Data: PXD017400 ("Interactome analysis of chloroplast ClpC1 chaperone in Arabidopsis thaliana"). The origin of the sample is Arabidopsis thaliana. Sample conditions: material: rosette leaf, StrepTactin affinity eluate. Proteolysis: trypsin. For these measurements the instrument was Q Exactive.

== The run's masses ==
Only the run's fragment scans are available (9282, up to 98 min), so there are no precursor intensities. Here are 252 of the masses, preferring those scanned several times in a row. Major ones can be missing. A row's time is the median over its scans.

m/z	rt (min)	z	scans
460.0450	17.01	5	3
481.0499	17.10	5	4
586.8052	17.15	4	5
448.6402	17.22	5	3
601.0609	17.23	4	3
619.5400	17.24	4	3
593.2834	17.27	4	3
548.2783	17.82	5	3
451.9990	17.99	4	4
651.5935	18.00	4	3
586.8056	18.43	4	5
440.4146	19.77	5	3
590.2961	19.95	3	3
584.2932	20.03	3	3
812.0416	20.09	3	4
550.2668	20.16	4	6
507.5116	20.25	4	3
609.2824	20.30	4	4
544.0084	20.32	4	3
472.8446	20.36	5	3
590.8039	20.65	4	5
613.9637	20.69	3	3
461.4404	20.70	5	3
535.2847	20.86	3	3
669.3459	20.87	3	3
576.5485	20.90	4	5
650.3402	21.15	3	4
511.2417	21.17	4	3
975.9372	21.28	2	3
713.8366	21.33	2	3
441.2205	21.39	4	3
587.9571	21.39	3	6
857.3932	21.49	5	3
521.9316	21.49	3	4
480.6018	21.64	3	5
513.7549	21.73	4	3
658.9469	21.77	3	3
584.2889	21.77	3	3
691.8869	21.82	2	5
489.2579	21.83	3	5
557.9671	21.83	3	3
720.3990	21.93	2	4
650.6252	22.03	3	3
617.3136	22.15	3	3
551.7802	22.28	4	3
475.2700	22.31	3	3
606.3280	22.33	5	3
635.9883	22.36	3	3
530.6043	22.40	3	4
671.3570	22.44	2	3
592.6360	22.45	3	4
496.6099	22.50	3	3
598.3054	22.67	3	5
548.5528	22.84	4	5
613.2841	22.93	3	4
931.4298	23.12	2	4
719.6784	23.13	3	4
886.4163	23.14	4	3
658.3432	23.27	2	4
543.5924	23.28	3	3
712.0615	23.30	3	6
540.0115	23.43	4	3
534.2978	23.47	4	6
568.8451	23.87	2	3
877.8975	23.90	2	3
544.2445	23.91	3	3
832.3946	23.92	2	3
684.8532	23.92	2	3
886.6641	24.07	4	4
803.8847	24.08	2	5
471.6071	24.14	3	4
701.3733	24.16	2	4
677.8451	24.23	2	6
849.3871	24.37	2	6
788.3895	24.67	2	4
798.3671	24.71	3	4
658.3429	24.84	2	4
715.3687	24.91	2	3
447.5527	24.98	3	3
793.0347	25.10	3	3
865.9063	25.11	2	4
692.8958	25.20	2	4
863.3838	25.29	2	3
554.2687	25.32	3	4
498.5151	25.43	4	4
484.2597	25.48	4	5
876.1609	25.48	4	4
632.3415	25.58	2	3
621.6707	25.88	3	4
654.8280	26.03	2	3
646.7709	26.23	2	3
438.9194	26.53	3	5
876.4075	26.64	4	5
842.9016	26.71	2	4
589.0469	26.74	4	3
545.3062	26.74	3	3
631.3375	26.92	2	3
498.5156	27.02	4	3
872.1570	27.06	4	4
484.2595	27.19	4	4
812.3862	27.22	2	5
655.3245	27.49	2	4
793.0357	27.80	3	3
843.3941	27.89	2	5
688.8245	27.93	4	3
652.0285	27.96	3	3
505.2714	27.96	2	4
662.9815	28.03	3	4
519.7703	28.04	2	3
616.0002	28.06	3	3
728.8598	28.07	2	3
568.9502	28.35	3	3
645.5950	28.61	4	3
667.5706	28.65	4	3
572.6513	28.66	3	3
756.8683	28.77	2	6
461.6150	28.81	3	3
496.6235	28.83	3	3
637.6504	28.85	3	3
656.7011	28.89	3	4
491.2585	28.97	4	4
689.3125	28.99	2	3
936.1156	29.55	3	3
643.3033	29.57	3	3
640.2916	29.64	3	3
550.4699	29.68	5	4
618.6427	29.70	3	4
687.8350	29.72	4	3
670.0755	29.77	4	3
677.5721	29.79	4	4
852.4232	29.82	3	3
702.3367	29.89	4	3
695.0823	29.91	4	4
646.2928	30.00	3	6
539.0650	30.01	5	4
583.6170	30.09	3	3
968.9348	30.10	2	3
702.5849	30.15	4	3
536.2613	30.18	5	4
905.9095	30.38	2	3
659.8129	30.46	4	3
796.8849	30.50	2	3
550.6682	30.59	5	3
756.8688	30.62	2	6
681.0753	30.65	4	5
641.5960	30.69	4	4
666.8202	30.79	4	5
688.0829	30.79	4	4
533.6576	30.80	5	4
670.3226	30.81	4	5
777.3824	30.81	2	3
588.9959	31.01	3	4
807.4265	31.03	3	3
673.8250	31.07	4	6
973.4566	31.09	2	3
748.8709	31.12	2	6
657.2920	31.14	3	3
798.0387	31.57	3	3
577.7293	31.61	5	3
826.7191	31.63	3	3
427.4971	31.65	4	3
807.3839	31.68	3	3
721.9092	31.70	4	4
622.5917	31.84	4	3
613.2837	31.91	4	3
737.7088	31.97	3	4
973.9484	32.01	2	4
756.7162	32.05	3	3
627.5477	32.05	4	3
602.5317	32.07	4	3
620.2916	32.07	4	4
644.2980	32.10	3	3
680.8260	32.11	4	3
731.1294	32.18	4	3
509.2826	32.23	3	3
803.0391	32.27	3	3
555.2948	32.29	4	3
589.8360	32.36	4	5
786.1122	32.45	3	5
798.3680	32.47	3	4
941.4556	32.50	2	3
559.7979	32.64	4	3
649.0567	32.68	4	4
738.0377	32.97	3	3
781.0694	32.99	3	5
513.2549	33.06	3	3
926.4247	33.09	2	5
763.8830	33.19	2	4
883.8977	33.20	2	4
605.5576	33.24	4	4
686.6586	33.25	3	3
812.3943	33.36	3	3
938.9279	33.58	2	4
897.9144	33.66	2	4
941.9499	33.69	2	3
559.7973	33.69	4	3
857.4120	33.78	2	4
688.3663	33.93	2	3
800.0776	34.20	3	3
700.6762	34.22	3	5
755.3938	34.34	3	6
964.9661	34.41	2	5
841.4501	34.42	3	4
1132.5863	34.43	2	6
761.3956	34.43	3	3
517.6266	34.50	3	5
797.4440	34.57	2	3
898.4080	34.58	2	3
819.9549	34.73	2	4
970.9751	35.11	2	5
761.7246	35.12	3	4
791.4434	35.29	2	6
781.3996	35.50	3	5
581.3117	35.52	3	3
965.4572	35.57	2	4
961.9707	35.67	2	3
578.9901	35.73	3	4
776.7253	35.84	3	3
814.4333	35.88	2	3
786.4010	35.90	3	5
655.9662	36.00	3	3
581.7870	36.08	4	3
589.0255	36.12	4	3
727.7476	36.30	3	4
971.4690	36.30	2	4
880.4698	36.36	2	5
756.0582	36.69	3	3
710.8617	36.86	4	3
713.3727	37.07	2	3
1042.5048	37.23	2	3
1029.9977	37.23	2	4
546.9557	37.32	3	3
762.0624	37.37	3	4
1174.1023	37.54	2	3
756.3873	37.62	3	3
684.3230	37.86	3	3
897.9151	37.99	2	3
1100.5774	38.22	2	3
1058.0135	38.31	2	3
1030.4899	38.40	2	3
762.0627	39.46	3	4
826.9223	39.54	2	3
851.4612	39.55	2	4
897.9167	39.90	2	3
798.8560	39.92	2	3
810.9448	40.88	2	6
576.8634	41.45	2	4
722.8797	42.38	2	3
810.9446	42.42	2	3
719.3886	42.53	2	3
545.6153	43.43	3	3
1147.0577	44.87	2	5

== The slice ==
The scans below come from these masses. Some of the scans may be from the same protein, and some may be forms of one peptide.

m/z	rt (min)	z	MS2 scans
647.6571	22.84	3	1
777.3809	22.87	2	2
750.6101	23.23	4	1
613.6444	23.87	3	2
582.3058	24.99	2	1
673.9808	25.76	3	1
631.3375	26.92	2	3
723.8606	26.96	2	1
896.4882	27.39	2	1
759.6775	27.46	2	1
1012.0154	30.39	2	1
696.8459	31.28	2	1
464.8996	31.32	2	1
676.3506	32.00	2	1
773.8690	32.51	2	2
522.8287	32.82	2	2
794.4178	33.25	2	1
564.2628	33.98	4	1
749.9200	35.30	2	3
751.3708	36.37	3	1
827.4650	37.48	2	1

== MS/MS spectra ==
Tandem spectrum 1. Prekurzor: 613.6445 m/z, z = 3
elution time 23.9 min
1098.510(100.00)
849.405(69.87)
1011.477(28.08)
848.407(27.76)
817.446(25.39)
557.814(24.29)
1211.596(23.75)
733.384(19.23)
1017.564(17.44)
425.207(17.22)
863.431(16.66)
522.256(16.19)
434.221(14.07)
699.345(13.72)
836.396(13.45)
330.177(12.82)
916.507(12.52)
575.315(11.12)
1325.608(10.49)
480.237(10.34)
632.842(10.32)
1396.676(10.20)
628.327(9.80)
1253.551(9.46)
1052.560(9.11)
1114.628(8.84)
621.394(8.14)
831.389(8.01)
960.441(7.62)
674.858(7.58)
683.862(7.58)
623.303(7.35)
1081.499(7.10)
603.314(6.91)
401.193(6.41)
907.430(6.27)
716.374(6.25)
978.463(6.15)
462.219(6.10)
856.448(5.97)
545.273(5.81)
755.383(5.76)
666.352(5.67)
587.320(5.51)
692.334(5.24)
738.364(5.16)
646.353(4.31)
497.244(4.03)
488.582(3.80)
Annotated peaks: y5 (575.315), y6 +A (646.353), y7 +S (733.384), y8 +D (848.407), y9 +Y (1011.477), y10 +S (1098.510), y11 +I (1211.596), y13 +AN (1396.676), y14^2 +L (755.383), y16^2 +SE (863.431), b6 (628.327), y8-NH3 (831.389), y9-H2O^2 (497.244)
Peptide candidates: {"ISELANISYDSANDKAK": "99%"}
Source protein: Alanine--tRNA ligase, chloroplastic/mitochondrial (EMB86, Q9FFC7)

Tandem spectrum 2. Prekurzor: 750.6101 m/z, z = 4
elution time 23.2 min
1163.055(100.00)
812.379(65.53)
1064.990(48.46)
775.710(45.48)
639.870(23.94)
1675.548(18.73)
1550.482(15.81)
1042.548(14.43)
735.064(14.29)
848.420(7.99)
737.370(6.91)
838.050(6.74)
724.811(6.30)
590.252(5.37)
Annotated peaks: y8 (848.420), y19^2 (1064.990), y21^2 +PV (1163.055), y21^3 (775.710)
Peptide candidates: {"SSSVSVQPVSEDAKEDYQSKDVSGDSIR": "60%", "something unlisted": "40%"}
Source protein: Alanine--tRNA ligase, chloroplastic/mitochondrial (EMB86, Q9FFC7), if the peptide is right

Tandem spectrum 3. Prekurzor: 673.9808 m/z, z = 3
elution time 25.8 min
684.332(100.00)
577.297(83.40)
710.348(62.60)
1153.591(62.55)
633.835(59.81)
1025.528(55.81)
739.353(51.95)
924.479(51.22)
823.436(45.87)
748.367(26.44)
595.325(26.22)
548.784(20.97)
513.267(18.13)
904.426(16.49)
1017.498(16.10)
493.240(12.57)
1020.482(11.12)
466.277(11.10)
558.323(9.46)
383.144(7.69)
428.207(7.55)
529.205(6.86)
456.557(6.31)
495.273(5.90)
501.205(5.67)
Annotated peaks: -
Peptide candidates: no reliable match

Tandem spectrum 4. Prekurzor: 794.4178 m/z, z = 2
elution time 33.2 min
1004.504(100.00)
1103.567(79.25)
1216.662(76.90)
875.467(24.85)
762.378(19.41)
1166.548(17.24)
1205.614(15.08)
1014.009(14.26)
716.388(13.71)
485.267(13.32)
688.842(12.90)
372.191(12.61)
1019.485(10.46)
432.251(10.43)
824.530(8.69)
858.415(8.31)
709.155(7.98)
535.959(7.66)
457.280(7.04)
Annotated peaks: y4 (432.251), y7 +SNE (762.378), y8 +L (875.467), y9 +E (1004.504), y10 +V (1103.567), y11 +L (1216.662), b4 (372.191), b5 +L (485.267), y8-NH3 (858.415), a5 (457.280)
Peptide candidates: {"SGVQLVELSNEIGSR": "90%"}
Source protein: N-terminal acetyltransferase B complex auxiliary subunit NAA25 (NAA25, F4KEY9)

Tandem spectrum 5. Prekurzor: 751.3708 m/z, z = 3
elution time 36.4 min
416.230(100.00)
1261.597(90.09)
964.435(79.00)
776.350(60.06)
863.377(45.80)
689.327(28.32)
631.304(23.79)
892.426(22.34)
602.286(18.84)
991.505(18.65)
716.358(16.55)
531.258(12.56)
Annotated peaks: y4 (416.230), y5 +D (531.258), y6 +A (602.286), y7 +S (689.327), y8 +S (776.350), y9 +S (863.377), y10 +T (964.435), y13 +PSI (1261.597), y13^2 (631.304), b8 (892.426), b9 +V (991.505)
Peptide candidates: {"FMDANVTLVPSITSSSADPSGR": "90%"}
Source protein: Alanine-tRNA ligase, putative (DUF760) (At1g48450, Q9LP80)

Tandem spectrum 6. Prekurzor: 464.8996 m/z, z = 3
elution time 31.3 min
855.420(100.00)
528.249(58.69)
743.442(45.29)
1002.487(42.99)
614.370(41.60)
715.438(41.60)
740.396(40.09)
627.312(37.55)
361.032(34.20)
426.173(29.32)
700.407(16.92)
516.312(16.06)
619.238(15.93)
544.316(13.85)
Annotated peaks: y4 (528.249), y5 +V (627.312), y6 +L (740.396), y7 +D (855.420), y8 +F (1002.487)
Peptide candidates: {"NIYFDLVDHEK": "99%"}
Source protein: Ubiquitin C-terminal hydrolase 13 (UBP13, Q84WU2)

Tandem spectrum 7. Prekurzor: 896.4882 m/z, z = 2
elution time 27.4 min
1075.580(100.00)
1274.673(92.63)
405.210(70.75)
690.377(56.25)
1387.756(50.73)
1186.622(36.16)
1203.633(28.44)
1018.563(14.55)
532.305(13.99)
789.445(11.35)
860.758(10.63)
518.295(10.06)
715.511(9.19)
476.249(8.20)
Annotated peaks: y5 (532.305), y7 +GT (690.377), y8 +V (789.445), y11 +GTA (1018.563), y12 +G (1075.580), y13 +Q (1203.633), y14 +A (1274.673), y15 +L (1387.756), b3 +LYQ (405.210), b4 +L (518.295), y13-NH3 (1186.622), YQLA internal (476.249)
Peptide candidates: {"LYQLAQGGTAVGTGLNTK": "45%", "IYQLAQGGTAVGTGLNTK": "45%"}
Source protein: Fumarate hydratase 2 (FUM2, Q9FI53) (or a close relative)

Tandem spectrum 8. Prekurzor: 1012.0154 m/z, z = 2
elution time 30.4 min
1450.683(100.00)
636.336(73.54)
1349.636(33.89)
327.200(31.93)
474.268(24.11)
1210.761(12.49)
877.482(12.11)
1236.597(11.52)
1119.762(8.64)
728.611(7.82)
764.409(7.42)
Annotated peaks: y6 (636.336), y7 +Q (764.409), y8 +L (877.482), y12 (1349.636), y13 +T (1450.683), b3 +VVQ (327.200), b4 +F (474.268)
Peptide candidates: {"VVQFVTNNEDLQPYAASK": "90%"}
Source protein: AP-2 complex subunit alpha-2 (ALPHAC-AD, Q8LPK4) (or a close relative)

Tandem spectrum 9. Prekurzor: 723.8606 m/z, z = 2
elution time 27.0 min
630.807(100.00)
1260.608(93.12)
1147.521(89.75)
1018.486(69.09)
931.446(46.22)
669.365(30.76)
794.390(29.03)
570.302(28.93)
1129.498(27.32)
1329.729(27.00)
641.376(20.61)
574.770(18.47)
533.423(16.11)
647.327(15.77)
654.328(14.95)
Annotated peaks: y5 (647.327), y6 +F (794.390), y7 +H (931.446), y8 +S (1018.486), y9 +E (1147.521), y10 +L (1260.608), y10^2 (630.807)
Peptide candidates: {"SVLESHFEELEK": "99%"}
Source protein: WIT1/2 N-terminal helical bundle domain-containing protein (AXX17_At2g28560, A0A178VW20)

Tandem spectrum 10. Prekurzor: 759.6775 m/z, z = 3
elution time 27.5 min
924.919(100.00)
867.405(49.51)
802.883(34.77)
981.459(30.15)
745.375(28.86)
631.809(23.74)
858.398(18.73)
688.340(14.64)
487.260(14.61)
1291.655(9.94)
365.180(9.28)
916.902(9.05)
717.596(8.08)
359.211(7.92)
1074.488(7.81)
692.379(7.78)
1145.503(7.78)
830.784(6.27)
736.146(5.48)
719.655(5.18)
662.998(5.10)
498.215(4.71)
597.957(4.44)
Annotated peaks: y3 +PSR (359.211), y8^2 (487.260), y11^2 +SSD (631.809), y12^2 +L (688.340), y13^2 +N (745.375), y14^2 +D (802.883), y15^2 +E (867.405), y16^2 +D (924.919), y17^2 +L (981.459), y19^2 +GE (1074.488), y15-H2O^2 (858.398)
Peptide candidates: {"EGELDEDNLSSDLSEREPSR": "99%"}
Source protein: hypothetical protein (AT9943_LOCUS14216, A0A7G2EUI3)

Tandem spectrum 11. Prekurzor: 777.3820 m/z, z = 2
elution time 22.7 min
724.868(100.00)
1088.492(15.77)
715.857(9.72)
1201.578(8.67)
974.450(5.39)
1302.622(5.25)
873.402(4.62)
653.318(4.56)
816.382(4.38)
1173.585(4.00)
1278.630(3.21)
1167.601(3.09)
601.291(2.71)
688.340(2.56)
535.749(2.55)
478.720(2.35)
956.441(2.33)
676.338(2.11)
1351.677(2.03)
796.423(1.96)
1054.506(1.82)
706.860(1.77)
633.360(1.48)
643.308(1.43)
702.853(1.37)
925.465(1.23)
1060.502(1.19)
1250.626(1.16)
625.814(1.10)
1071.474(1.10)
Annotated peaks: y6 (796.423), y7 +E (925.465), y8 +E (1054.506), b9-NH3 (956.441), b9-NH3^2 (478.720)
Peptide candidates: {"AGQRSEESKGWYR": "80%", "something unlisted": "20%"}
Source protein: Structural maintenance of chromosomes protein (DL4655C, F4JNF8), if the peptide is right

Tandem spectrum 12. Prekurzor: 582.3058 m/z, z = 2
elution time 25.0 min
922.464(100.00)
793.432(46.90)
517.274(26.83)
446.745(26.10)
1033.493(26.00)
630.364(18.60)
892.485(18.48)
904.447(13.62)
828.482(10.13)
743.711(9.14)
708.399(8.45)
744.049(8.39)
Annotated peaks: y4 (517.274), y5 +L (630.364), y6 +Y (793.432), y7 +E (922.464), y7-H2O (904.447), y8-NH3 (1033.493)
Peptide candidates: {"LQEYLDQVR": "90%"}
Source protein: Pyrophosphate--fructose 6-phosphate 1-phosphotransferase subunit alpha 1 (PFP-ALPHA1, Q9SYP2) (or a close relative)

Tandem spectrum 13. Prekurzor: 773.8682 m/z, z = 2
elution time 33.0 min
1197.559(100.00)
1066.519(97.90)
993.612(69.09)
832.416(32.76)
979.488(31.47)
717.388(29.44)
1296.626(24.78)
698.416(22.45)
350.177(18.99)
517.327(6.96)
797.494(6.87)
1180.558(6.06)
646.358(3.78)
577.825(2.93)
Annotated peaks: y5 (646.358), y6 +A (717.388), y7 +D (832.416), y8 +F (979.488), y9 +S (1066.519), y10 +M (1197.559), y11 +V (1296.626), b3 +SYV (350.177)
Peptide candidates: {"SYVMSFDAETLQR": "99%"}
Source protein: UV-B-induced protein At3g17800, chloroplastic (At3g17800, Q9LVJ0)

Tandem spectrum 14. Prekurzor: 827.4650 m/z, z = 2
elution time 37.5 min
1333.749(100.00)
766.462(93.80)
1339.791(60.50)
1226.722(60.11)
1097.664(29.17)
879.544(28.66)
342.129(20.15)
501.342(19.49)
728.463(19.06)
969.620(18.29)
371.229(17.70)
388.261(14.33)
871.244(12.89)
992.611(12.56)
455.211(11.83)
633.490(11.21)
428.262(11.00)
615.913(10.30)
Annotated peaks: y3 +QLK (388.261), y4 +L (501.342), y6 +NL (728.463), y8 +QL (969.620), y9 +Q (1097.664), y10 +E (1226.722), y11 +L (1339.791), y3-NH3 (371.229)
Peptide candidates: {"NAELEQQLNLLQLK": "99%"}
Source protein: WIT1/2 N-terminal helical bundle domain-containing protein (AXX17_At2g28560, A0A178VW20)

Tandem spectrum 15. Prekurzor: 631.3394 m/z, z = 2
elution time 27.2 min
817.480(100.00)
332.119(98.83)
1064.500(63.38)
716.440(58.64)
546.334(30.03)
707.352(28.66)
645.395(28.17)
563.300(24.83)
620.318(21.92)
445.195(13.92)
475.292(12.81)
Annotated peaks: y4 (475.292), y5 +A (546.334), y6 +V (645.395), y7 +A (716.440), y8 +T (817.480), b4 (445.195)
Peptide candidates: {"TDDLTAVAQISK": "90%"}
Source protein: Alanine-tRNA ligase, putative (DUF760) (At1g48450, Q9LP80)

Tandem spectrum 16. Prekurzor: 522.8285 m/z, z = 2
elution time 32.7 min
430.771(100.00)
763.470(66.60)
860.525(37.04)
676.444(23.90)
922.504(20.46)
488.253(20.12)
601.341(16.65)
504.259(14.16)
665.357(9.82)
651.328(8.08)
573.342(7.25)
Annotated peaks: y6 (676.444), y7 +S (763.470), y8 +P (860.525), y8^2 (430.771), PSGFV internal (488.253)
Peptide candidates: {"LAPSGFVLLK": "90%"}
Source protein: 26S proteasome non-ATPase regulatory subunit 1 homolog A (RPN2A, O48844)

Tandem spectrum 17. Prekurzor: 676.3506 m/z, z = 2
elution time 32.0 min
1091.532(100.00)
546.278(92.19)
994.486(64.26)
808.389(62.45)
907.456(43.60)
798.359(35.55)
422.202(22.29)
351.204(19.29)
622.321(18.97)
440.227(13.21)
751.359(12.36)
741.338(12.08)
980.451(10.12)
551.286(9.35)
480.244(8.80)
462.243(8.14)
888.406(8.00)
Annotated peaks: y3 +FGK (351.204), y4 +E (480.244), y5 +A (551.286), y6 +A (622.321), y7 +E (751.359), y8 +G (808.389), y9 +V (907.456), y10 +S (994.486), y11 +P (1091.532), y11^2 (546.278), y4-H2O (462.243)
Peptide candidates: {"IFPSVGEAAEFGK": "99%"}
Source protein: Divinyl chlorophyllide a 8-vinyl-reductase, chloroplastic (DVR, Q1H537)

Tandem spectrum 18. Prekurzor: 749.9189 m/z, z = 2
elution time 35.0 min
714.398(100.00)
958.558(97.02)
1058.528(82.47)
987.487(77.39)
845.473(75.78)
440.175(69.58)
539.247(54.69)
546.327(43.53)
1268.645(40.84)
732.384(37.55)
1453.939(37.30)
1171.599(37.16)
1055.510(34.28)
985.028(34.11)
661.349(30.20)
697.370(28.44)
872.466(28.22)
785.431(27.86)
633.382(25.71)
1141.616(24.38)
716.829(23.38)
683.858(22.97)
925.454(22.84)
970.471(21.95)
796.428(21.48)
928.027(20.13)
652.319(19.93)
Annotated peaks: y8 (872.466), y9 +N(deam) (987.487), y10 +A (1058.528), y11 +L (1171.599), b7 (714.398), b8 +A (785.431), y9-NH3 (970.471), b7-NH3 (697.370)
Peptide candidates: {"TIILAN(deam)SAPWINGK": "90%"}
Source protein: At4g22010 (SKS4, O65449)

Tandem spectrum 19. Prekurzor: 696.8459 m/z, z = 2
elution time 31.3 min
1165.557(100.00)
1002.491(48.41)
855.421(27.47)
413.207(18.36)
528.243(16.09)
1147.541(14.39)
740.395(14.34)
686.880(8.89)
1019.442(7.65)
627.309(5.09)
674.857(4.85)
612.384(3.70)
Same neutral mass as scan 6, at another charge and at about the same time. Recurring here: scan 6's y4, y5, y6, y7 and y8.
Annotated peaks: y4 (528.243), y5 +V (627.309), y6 +L (740.395), y7 +D (855.421), y8 +F (1002.491), y9 +Y (1165.557), y9-H2O (1147.541)
Peptide candidates: {"NIYFDLVDHEK": "99%"}
Source protein: Ubiquitin C-terminal hydrolase 13 (UBP13, Q84WU2)

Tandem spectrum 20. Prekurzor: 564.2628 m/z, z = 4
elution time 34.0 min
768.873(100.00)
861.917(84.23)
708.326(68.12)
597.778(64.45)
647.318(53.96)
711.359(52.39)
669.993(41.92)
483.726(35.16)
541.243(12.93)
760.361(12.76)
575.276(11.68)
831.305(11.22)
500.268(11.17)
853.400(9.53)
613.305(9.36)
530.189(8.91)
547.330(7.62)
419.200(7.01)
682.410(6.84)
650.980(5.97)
Annotated peaks: y6^2 (419.200), y7^2 +E (483.726), y8^2 +D (541.243), y9^2 +L (597.778), y10^2 +V (647.318), y11^2 +K (711.359), y12^2 +D (768.873), y13^2 +W (861.917), y15^3 +DL (650.980), y16^3 +G (669.993), y17^3 +D (708.326), y12-NH3^2 (760.361), y13-NH3^2 (853.400)
Peptide candidates: {"MDGDLWDKVLDENNDYRR": "99%"}
Source protein: Clathrin heavy chain 2 (CHC2, Q0WLB5)

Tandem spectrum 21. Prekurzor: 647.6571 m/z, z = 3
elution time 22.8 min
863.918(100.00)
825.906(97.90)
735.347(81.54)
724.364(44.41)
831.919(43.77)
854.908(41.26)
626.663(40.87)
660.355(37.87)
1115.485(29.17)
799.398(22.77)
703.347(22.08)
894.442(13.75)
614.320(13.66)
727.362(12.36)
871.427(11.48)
Annotated peaks: y6 (724.364), y7 +F (871.427), y9 +DE (1115.485), y12^2 +PKE (735.347), y13^2 +K (799.398), y14^2 +E (863.918), y6-CH4SO (660.355), y12-CH4SO^2 (703.347), y14-CH4SO^2 (831.919), y14-H2O^2 (854.908)
Peptide candidates: {"TLEKPKEDEFTM(ox)ELSK": "90%"}
Source protein: Ubiquitin C-terminal hydrolase 13 (UBP13, Q84WU2)

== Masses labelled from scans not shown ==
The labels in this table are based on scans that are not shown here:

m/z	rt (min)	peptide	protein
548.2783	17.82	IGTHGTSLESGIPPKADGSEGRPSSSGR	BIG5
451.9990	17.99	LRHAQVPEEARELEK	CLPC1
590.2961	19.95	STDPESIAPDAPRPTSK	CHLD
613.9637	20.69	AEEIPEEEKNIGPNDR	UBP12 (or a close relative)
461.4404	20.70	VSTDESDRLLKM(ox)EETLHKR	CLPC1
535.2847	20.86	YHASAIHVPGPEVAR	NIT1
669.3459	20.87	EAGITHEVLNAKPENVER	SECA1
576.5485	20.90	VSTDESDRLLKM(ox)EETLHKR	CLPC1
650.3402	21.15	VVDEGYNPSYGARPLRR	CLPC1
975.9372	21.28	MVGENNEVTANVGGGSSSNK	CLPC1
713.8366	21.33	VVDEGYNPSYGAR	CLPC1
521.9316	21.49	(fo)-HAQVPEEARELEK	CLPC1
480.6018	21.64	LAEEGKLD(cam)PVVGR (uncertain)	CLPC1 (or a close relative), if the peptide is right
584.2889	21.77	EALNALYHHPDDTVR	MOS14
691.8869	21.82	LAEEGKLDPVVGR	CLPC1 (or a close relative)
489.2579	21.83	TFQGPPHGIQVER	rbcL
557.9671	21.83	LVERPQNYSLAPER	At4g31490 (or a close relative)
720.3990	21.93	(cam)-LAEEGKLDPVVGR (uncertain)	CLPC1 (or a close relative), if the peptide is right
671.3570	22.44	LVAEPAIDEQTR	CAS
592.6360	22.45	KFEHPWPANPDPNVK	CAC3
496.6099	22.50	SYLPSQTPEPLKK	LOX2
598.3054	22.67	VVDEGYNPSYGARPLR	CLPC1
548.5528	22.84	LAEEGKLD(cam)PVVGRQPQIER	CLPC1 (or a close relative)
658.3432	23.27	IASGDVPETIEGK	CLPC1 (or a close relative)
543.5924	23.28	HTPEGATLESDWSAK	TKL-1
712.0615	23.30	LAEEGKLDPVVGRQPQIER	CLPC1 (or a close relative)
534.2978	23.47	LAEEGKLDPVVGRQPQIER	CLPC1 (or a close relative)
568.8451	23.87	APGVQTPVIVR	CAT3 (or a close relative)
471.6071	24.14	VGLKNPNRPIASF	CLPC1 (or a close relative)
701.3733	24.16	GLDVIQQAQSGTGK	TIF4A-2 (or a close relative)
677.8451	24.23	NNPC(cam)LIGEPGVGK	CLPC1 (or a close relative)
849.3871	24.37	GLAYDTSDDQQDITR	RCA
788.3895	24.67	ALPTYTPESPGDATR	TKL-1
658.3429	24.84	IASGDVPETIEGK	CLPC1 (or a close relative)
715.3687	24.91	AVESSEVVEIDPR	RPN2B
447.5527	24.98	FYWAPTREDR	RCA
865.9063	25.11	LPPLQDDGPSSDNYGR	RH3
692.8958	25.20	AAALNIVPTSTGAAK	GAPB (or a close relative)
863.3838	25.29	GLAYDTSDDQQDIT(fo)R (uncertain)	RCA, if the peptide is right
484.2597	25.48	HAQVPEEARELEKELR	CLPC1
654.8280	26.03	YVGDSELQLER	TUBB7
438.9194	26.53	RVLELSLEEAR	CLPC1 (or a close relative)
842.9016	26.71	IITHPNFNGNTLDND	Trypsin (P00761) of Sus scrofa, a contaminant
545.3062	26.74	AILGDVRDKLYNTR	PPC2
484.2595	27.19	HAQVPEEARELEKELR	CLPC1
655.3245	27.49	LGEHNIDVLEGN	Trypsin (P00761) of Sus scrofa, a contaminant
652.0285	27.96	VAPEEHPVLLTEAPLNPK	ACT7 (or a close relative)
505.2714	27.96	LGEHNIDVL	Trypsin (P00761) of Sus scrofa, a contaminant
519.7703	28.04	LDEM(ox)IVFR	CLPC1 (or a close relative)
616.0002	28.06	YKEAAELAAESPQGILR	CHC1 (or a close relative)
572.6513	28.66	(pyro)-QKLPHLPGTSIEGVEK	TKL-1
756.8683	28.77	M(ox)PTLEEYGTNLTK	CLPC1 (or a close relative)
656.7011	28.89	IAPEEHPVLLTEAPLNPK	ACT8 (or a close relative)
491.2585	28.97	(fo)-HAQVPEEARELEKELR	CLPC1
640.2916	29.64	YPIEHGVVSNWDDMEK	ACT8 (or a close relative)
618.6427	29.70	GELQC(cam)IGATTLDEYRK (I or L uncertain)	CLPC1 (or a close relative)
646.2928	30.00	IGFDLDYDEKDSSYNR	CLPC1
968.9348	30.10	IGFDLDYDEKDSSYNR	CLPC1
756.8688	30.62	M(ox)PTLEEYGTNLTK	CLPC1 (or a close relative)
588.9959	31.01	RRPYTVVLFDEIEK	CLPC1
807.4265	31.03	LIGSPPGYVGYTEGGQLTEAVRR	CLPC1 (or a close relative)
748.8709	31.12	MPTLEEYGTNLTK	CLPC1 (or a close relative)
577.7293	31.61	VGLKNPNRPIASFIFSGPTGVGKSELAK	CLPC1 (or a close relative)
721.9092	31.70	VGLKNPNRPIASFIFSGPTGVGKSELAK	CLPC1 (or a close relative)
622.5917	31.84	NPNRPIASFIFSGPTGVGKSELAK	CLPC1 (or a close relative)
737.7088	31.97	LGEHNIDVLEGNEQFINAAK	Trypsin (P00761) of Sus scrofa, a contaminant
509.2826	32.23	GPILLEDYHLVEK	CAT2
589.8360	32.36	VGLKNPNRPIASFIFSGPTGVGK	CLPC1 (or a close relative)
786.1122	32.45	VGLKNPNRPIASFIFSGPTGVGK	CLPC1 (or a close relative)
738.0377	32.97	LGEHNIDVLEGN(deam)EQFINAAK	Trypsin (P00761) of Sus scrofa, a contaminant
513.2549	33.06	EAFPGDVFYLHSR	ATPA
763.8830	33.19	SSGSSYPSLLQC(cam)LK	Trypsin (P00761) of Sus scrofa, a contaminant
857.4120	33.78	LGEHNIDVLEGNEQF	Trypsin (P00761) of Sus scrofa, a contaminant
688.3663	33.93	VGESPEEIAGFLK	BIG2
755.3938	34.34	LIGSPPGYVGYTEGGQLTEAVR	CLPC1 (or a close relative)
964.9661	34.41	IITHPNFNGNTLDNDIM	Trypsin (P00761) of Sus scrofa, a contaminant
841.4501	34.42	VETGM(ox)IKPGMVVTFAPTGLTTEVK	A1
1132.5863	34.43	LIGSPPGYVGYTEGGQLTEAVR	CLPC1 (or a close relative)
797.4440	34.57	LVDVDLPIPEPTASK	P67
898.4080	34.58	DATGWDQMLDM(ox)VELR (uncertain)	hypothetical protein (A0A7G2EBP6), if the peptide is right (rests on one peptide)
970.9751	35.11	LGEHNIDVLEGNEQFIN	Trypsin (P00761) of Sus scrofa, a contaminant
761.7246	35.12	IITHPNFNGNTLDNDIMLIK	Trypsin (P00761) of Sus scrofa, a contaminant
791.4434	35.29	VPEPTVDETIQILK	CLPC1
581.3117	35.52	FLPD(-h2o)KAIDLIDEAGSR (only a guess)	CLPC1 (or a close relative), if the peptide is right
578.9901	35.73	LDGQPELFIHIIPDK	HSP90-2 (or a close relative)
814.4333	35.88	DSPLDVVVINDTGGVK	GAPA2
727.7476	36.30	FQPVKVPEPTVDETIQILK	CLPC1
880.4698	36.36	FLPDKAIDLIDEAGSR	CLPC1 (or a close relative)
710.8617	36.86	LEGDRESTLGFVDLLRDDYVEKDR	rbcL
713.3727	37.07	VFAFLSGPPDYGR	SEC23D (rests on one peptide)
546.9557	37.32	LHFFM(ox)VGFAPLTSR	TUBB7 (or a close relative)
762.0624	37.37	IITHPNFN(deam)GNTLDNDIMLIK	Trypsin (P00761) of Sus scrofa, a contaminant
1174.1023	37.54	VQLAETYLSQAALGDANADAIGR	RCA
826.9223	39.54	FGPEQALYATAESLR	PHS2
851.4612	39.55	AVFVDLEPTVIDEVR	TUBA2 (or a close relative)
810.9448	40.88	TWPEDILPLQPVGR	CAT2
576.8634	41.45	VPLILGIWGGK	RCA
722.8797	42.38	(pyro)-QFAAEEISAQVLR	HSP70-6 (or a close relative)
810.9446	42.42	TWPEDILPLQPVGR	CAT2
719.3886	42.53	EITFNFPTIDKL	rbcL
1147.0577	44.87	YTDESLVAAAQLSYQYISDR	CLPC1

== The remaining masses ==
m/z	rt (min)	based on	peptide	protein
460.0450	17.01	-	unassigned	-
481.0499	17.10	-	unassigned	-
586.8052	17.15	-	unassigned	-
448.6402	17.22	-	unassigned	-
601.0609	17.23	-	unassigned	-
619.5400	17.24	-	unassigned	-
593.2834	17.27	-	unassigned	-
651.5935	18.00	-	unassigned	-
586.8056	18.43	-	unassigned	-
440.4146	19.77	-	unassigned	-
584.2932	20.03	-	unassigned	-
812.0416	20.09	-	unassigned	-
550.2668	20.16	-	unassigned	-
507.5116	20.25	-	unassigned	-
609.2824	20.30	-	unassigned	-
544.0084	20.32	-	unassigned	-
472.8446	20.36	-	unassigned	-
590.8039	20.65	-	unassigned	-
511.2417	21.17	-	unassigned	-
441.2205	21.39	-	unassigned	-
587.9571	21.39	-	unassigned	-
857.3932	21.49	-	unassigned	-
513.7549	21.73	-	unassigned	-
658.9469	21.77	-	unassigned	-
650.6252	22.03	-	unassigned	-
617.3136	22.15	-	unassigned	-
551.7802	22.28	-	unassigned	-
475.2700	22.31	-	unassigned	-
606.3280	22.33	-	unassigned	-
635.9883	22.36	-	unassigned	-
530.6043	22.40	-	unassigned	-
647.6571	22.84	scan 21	TLEKPKEDEFTM(ox)ELSK	UBP13
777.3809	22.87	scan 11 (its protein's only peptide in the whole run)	AGQRSEESKGWYR (uncertain)	Structural maintenance of chromosomes protein (F4JNF8), if the peptide is right (rests on one peptide)
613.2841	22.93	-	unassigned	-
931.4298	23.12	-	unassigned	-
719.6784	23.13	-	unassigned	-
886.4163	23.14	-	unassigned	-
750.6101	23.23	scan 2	SSSVSVQPVSEDAKEDYQSKDVSGDSIR (uncertain)	EMB86, if the peptide is right
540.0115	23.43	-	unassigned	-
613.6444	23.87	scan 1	ISELANISYDSANDKAK	EMB86
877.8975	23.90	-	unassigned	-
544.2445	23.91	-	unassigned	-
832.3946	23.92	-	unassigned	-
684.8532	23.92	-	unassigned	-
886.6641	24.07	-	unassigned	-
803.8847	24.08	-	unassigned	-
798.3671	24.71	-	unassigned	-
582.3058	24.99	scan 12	LQEYLDQVR	PFP-ALPHA1 (or a close relative)
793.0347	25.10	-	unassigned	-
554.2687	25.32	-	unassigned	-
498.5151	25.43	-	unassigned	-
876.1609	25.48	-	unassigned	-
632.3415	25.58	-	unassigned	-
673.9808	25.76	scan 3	unassigned	-
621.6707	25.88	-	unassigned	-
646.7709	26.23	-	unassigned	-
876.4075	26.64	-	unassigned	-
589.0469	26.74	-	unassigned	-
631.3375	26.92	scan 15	TDDLTAVAQISK	Alanine-tRNA ligase, putative (DUF760) (Q9LP80)
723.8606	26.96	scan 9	SVLESHFEELEK	WIT1/2 N-terminal helical bundle domain-containing protein (A0A178VW20)
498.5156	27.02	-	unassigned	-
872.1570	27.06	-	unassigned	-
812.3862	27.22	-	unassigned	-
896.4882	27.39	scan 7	LYQLAQGGTAVGTGLNTK (I or L uncertain)	FUM2 (or a close relative)
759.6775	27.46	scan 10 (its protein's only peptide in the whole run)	EGELDEDNLSSDLSEREPSR	hypothetical protein (A0A7G2EUI3) (rests on one peptide)
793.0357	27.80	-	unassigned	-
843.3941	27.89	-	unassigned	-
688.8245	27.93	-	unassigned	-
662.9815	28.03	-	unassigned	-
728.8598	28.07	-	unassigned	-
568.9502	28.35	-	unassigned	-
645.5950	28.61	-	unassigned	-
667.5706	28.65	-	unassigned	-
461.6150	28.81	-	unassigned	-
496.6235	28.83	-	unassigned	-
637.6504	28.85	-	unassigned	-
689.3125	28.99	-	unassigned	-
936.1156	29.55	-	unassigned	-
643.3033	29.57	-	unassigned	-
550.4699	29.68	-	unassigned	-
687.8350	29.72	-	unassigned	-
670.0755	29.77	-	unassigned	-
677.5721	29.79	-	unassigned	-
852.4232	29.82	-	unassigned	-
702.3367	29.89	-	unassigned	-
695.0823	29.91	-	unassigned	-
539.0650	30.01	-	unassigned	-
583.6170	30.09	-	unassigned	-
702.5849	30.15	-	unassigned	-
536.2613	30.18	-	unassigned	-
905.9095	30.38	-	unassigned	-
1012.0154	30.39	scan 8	VVQFVTNNEDLQPYAASK	ALPHAC-AD (or a close relative)
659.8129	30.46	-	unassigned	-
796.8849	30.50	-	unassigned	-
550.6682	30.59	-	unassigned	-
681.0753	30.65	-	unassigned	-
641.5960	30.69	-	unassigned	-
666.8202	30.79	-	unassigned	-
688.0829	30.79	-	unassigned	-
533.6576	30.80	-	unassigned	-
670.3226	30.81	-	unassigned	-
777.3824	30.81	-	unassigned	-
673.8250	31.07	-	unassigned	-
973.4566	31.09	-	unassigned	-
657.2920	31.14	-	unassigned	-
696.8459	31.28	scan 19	NIYFDLVDHEK	UBP13
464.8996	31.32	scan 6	NIYFDLVDHEK	UBP13
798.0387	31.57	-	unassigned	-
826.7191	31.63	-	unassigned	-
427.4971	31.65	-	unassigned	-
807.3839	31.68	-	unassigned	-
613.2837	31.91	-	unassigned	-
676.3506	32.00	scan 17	IFPSVGEAAEFGK	DVR
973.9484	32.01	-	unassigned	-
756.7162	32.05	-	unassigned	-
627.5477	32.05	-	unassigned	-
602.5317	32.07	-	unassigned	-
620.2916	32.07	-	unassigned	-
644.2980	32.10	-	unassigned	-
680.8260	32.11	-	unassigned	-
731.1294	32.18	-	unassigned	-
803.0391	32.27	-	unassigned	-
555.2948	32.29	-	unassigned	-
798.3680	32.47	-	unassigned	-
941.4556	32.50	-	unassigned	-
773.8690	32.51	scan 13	SYVMSFDAETLQR	At3g17800
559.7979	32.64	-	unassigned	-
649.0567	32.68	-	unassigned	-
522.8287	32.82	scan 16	LAPSGFVLLK	RPN2A
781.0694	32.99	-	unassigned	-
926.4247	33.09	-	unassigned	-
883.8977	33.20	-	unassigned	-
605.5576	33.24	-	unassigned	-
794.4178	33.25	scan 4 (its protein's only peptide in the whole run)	SGVQLVELSNEIGSR	NAA25 (rests on one peptide)
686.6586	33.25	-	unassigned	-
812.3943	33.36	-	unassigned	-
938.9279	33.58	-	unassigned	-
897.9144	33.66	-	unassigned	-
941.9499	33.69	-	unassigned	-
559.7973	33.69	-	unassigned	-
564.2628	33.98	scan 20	MDGDLWDKVLDENNDYRR	CHC2
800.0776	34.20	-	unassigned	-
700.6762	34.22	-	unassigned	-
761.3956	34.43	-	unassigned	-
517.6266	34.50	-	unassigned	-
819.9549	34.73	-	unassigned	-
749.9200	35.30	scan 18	TIILAN(deam)SAPWINGK	SKS4
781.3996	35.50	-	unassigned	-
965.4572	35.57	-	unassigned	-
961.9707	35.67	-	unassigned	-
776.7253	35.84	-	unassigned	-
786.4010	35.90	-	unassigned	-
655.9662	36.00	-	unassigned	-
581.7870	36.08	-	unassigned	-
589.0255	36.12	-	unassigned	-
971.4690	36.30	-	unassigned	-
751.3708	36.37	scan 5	FMDANVTLVPSITSSSADPSGR	Alanine-tRNA ligase, putative (DUF760) (Q9LP80)
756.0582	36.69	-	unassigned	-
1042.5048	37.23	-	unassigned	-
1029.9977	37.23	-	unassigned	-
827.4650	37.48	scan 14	NAELEQQLNLLQLK	WIT1/2 N-terminal helical bundle domain-containing protein (A0A178VW20)
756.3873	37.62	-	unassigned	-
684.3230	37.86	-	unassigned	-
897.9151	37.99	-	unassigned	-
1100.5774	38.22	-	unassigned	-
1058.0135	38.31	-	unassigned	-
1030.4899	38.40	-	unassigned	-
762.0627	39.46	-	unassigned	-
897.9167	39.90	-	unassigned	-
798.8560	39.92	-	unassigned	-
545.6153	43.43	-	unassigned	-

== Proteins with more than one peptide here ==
- Scans 5 and 15: 2 peptides of Alanine-tRNA ligase, putative (DUF760) (At1g48450, Q9LP80). These scans cover residues 169-190 and 225-236 of its 423 residues.
- Scans 6, 19 and 21: 2 peptides of Ubiquitin C-terminal hydrolase 13 (UBP13, Q84WU2). These scans cover residues 583-593 and 807-822 of its 1115 residues.
- Scans 9 and 14: 2 peptides of WIT1/2 N-terminal helical bundle domain-containing protein (AXX17_At2g28560, A0A178VW20). These scans cover residues 510-523 and 1128-1139 of its 1333 residues.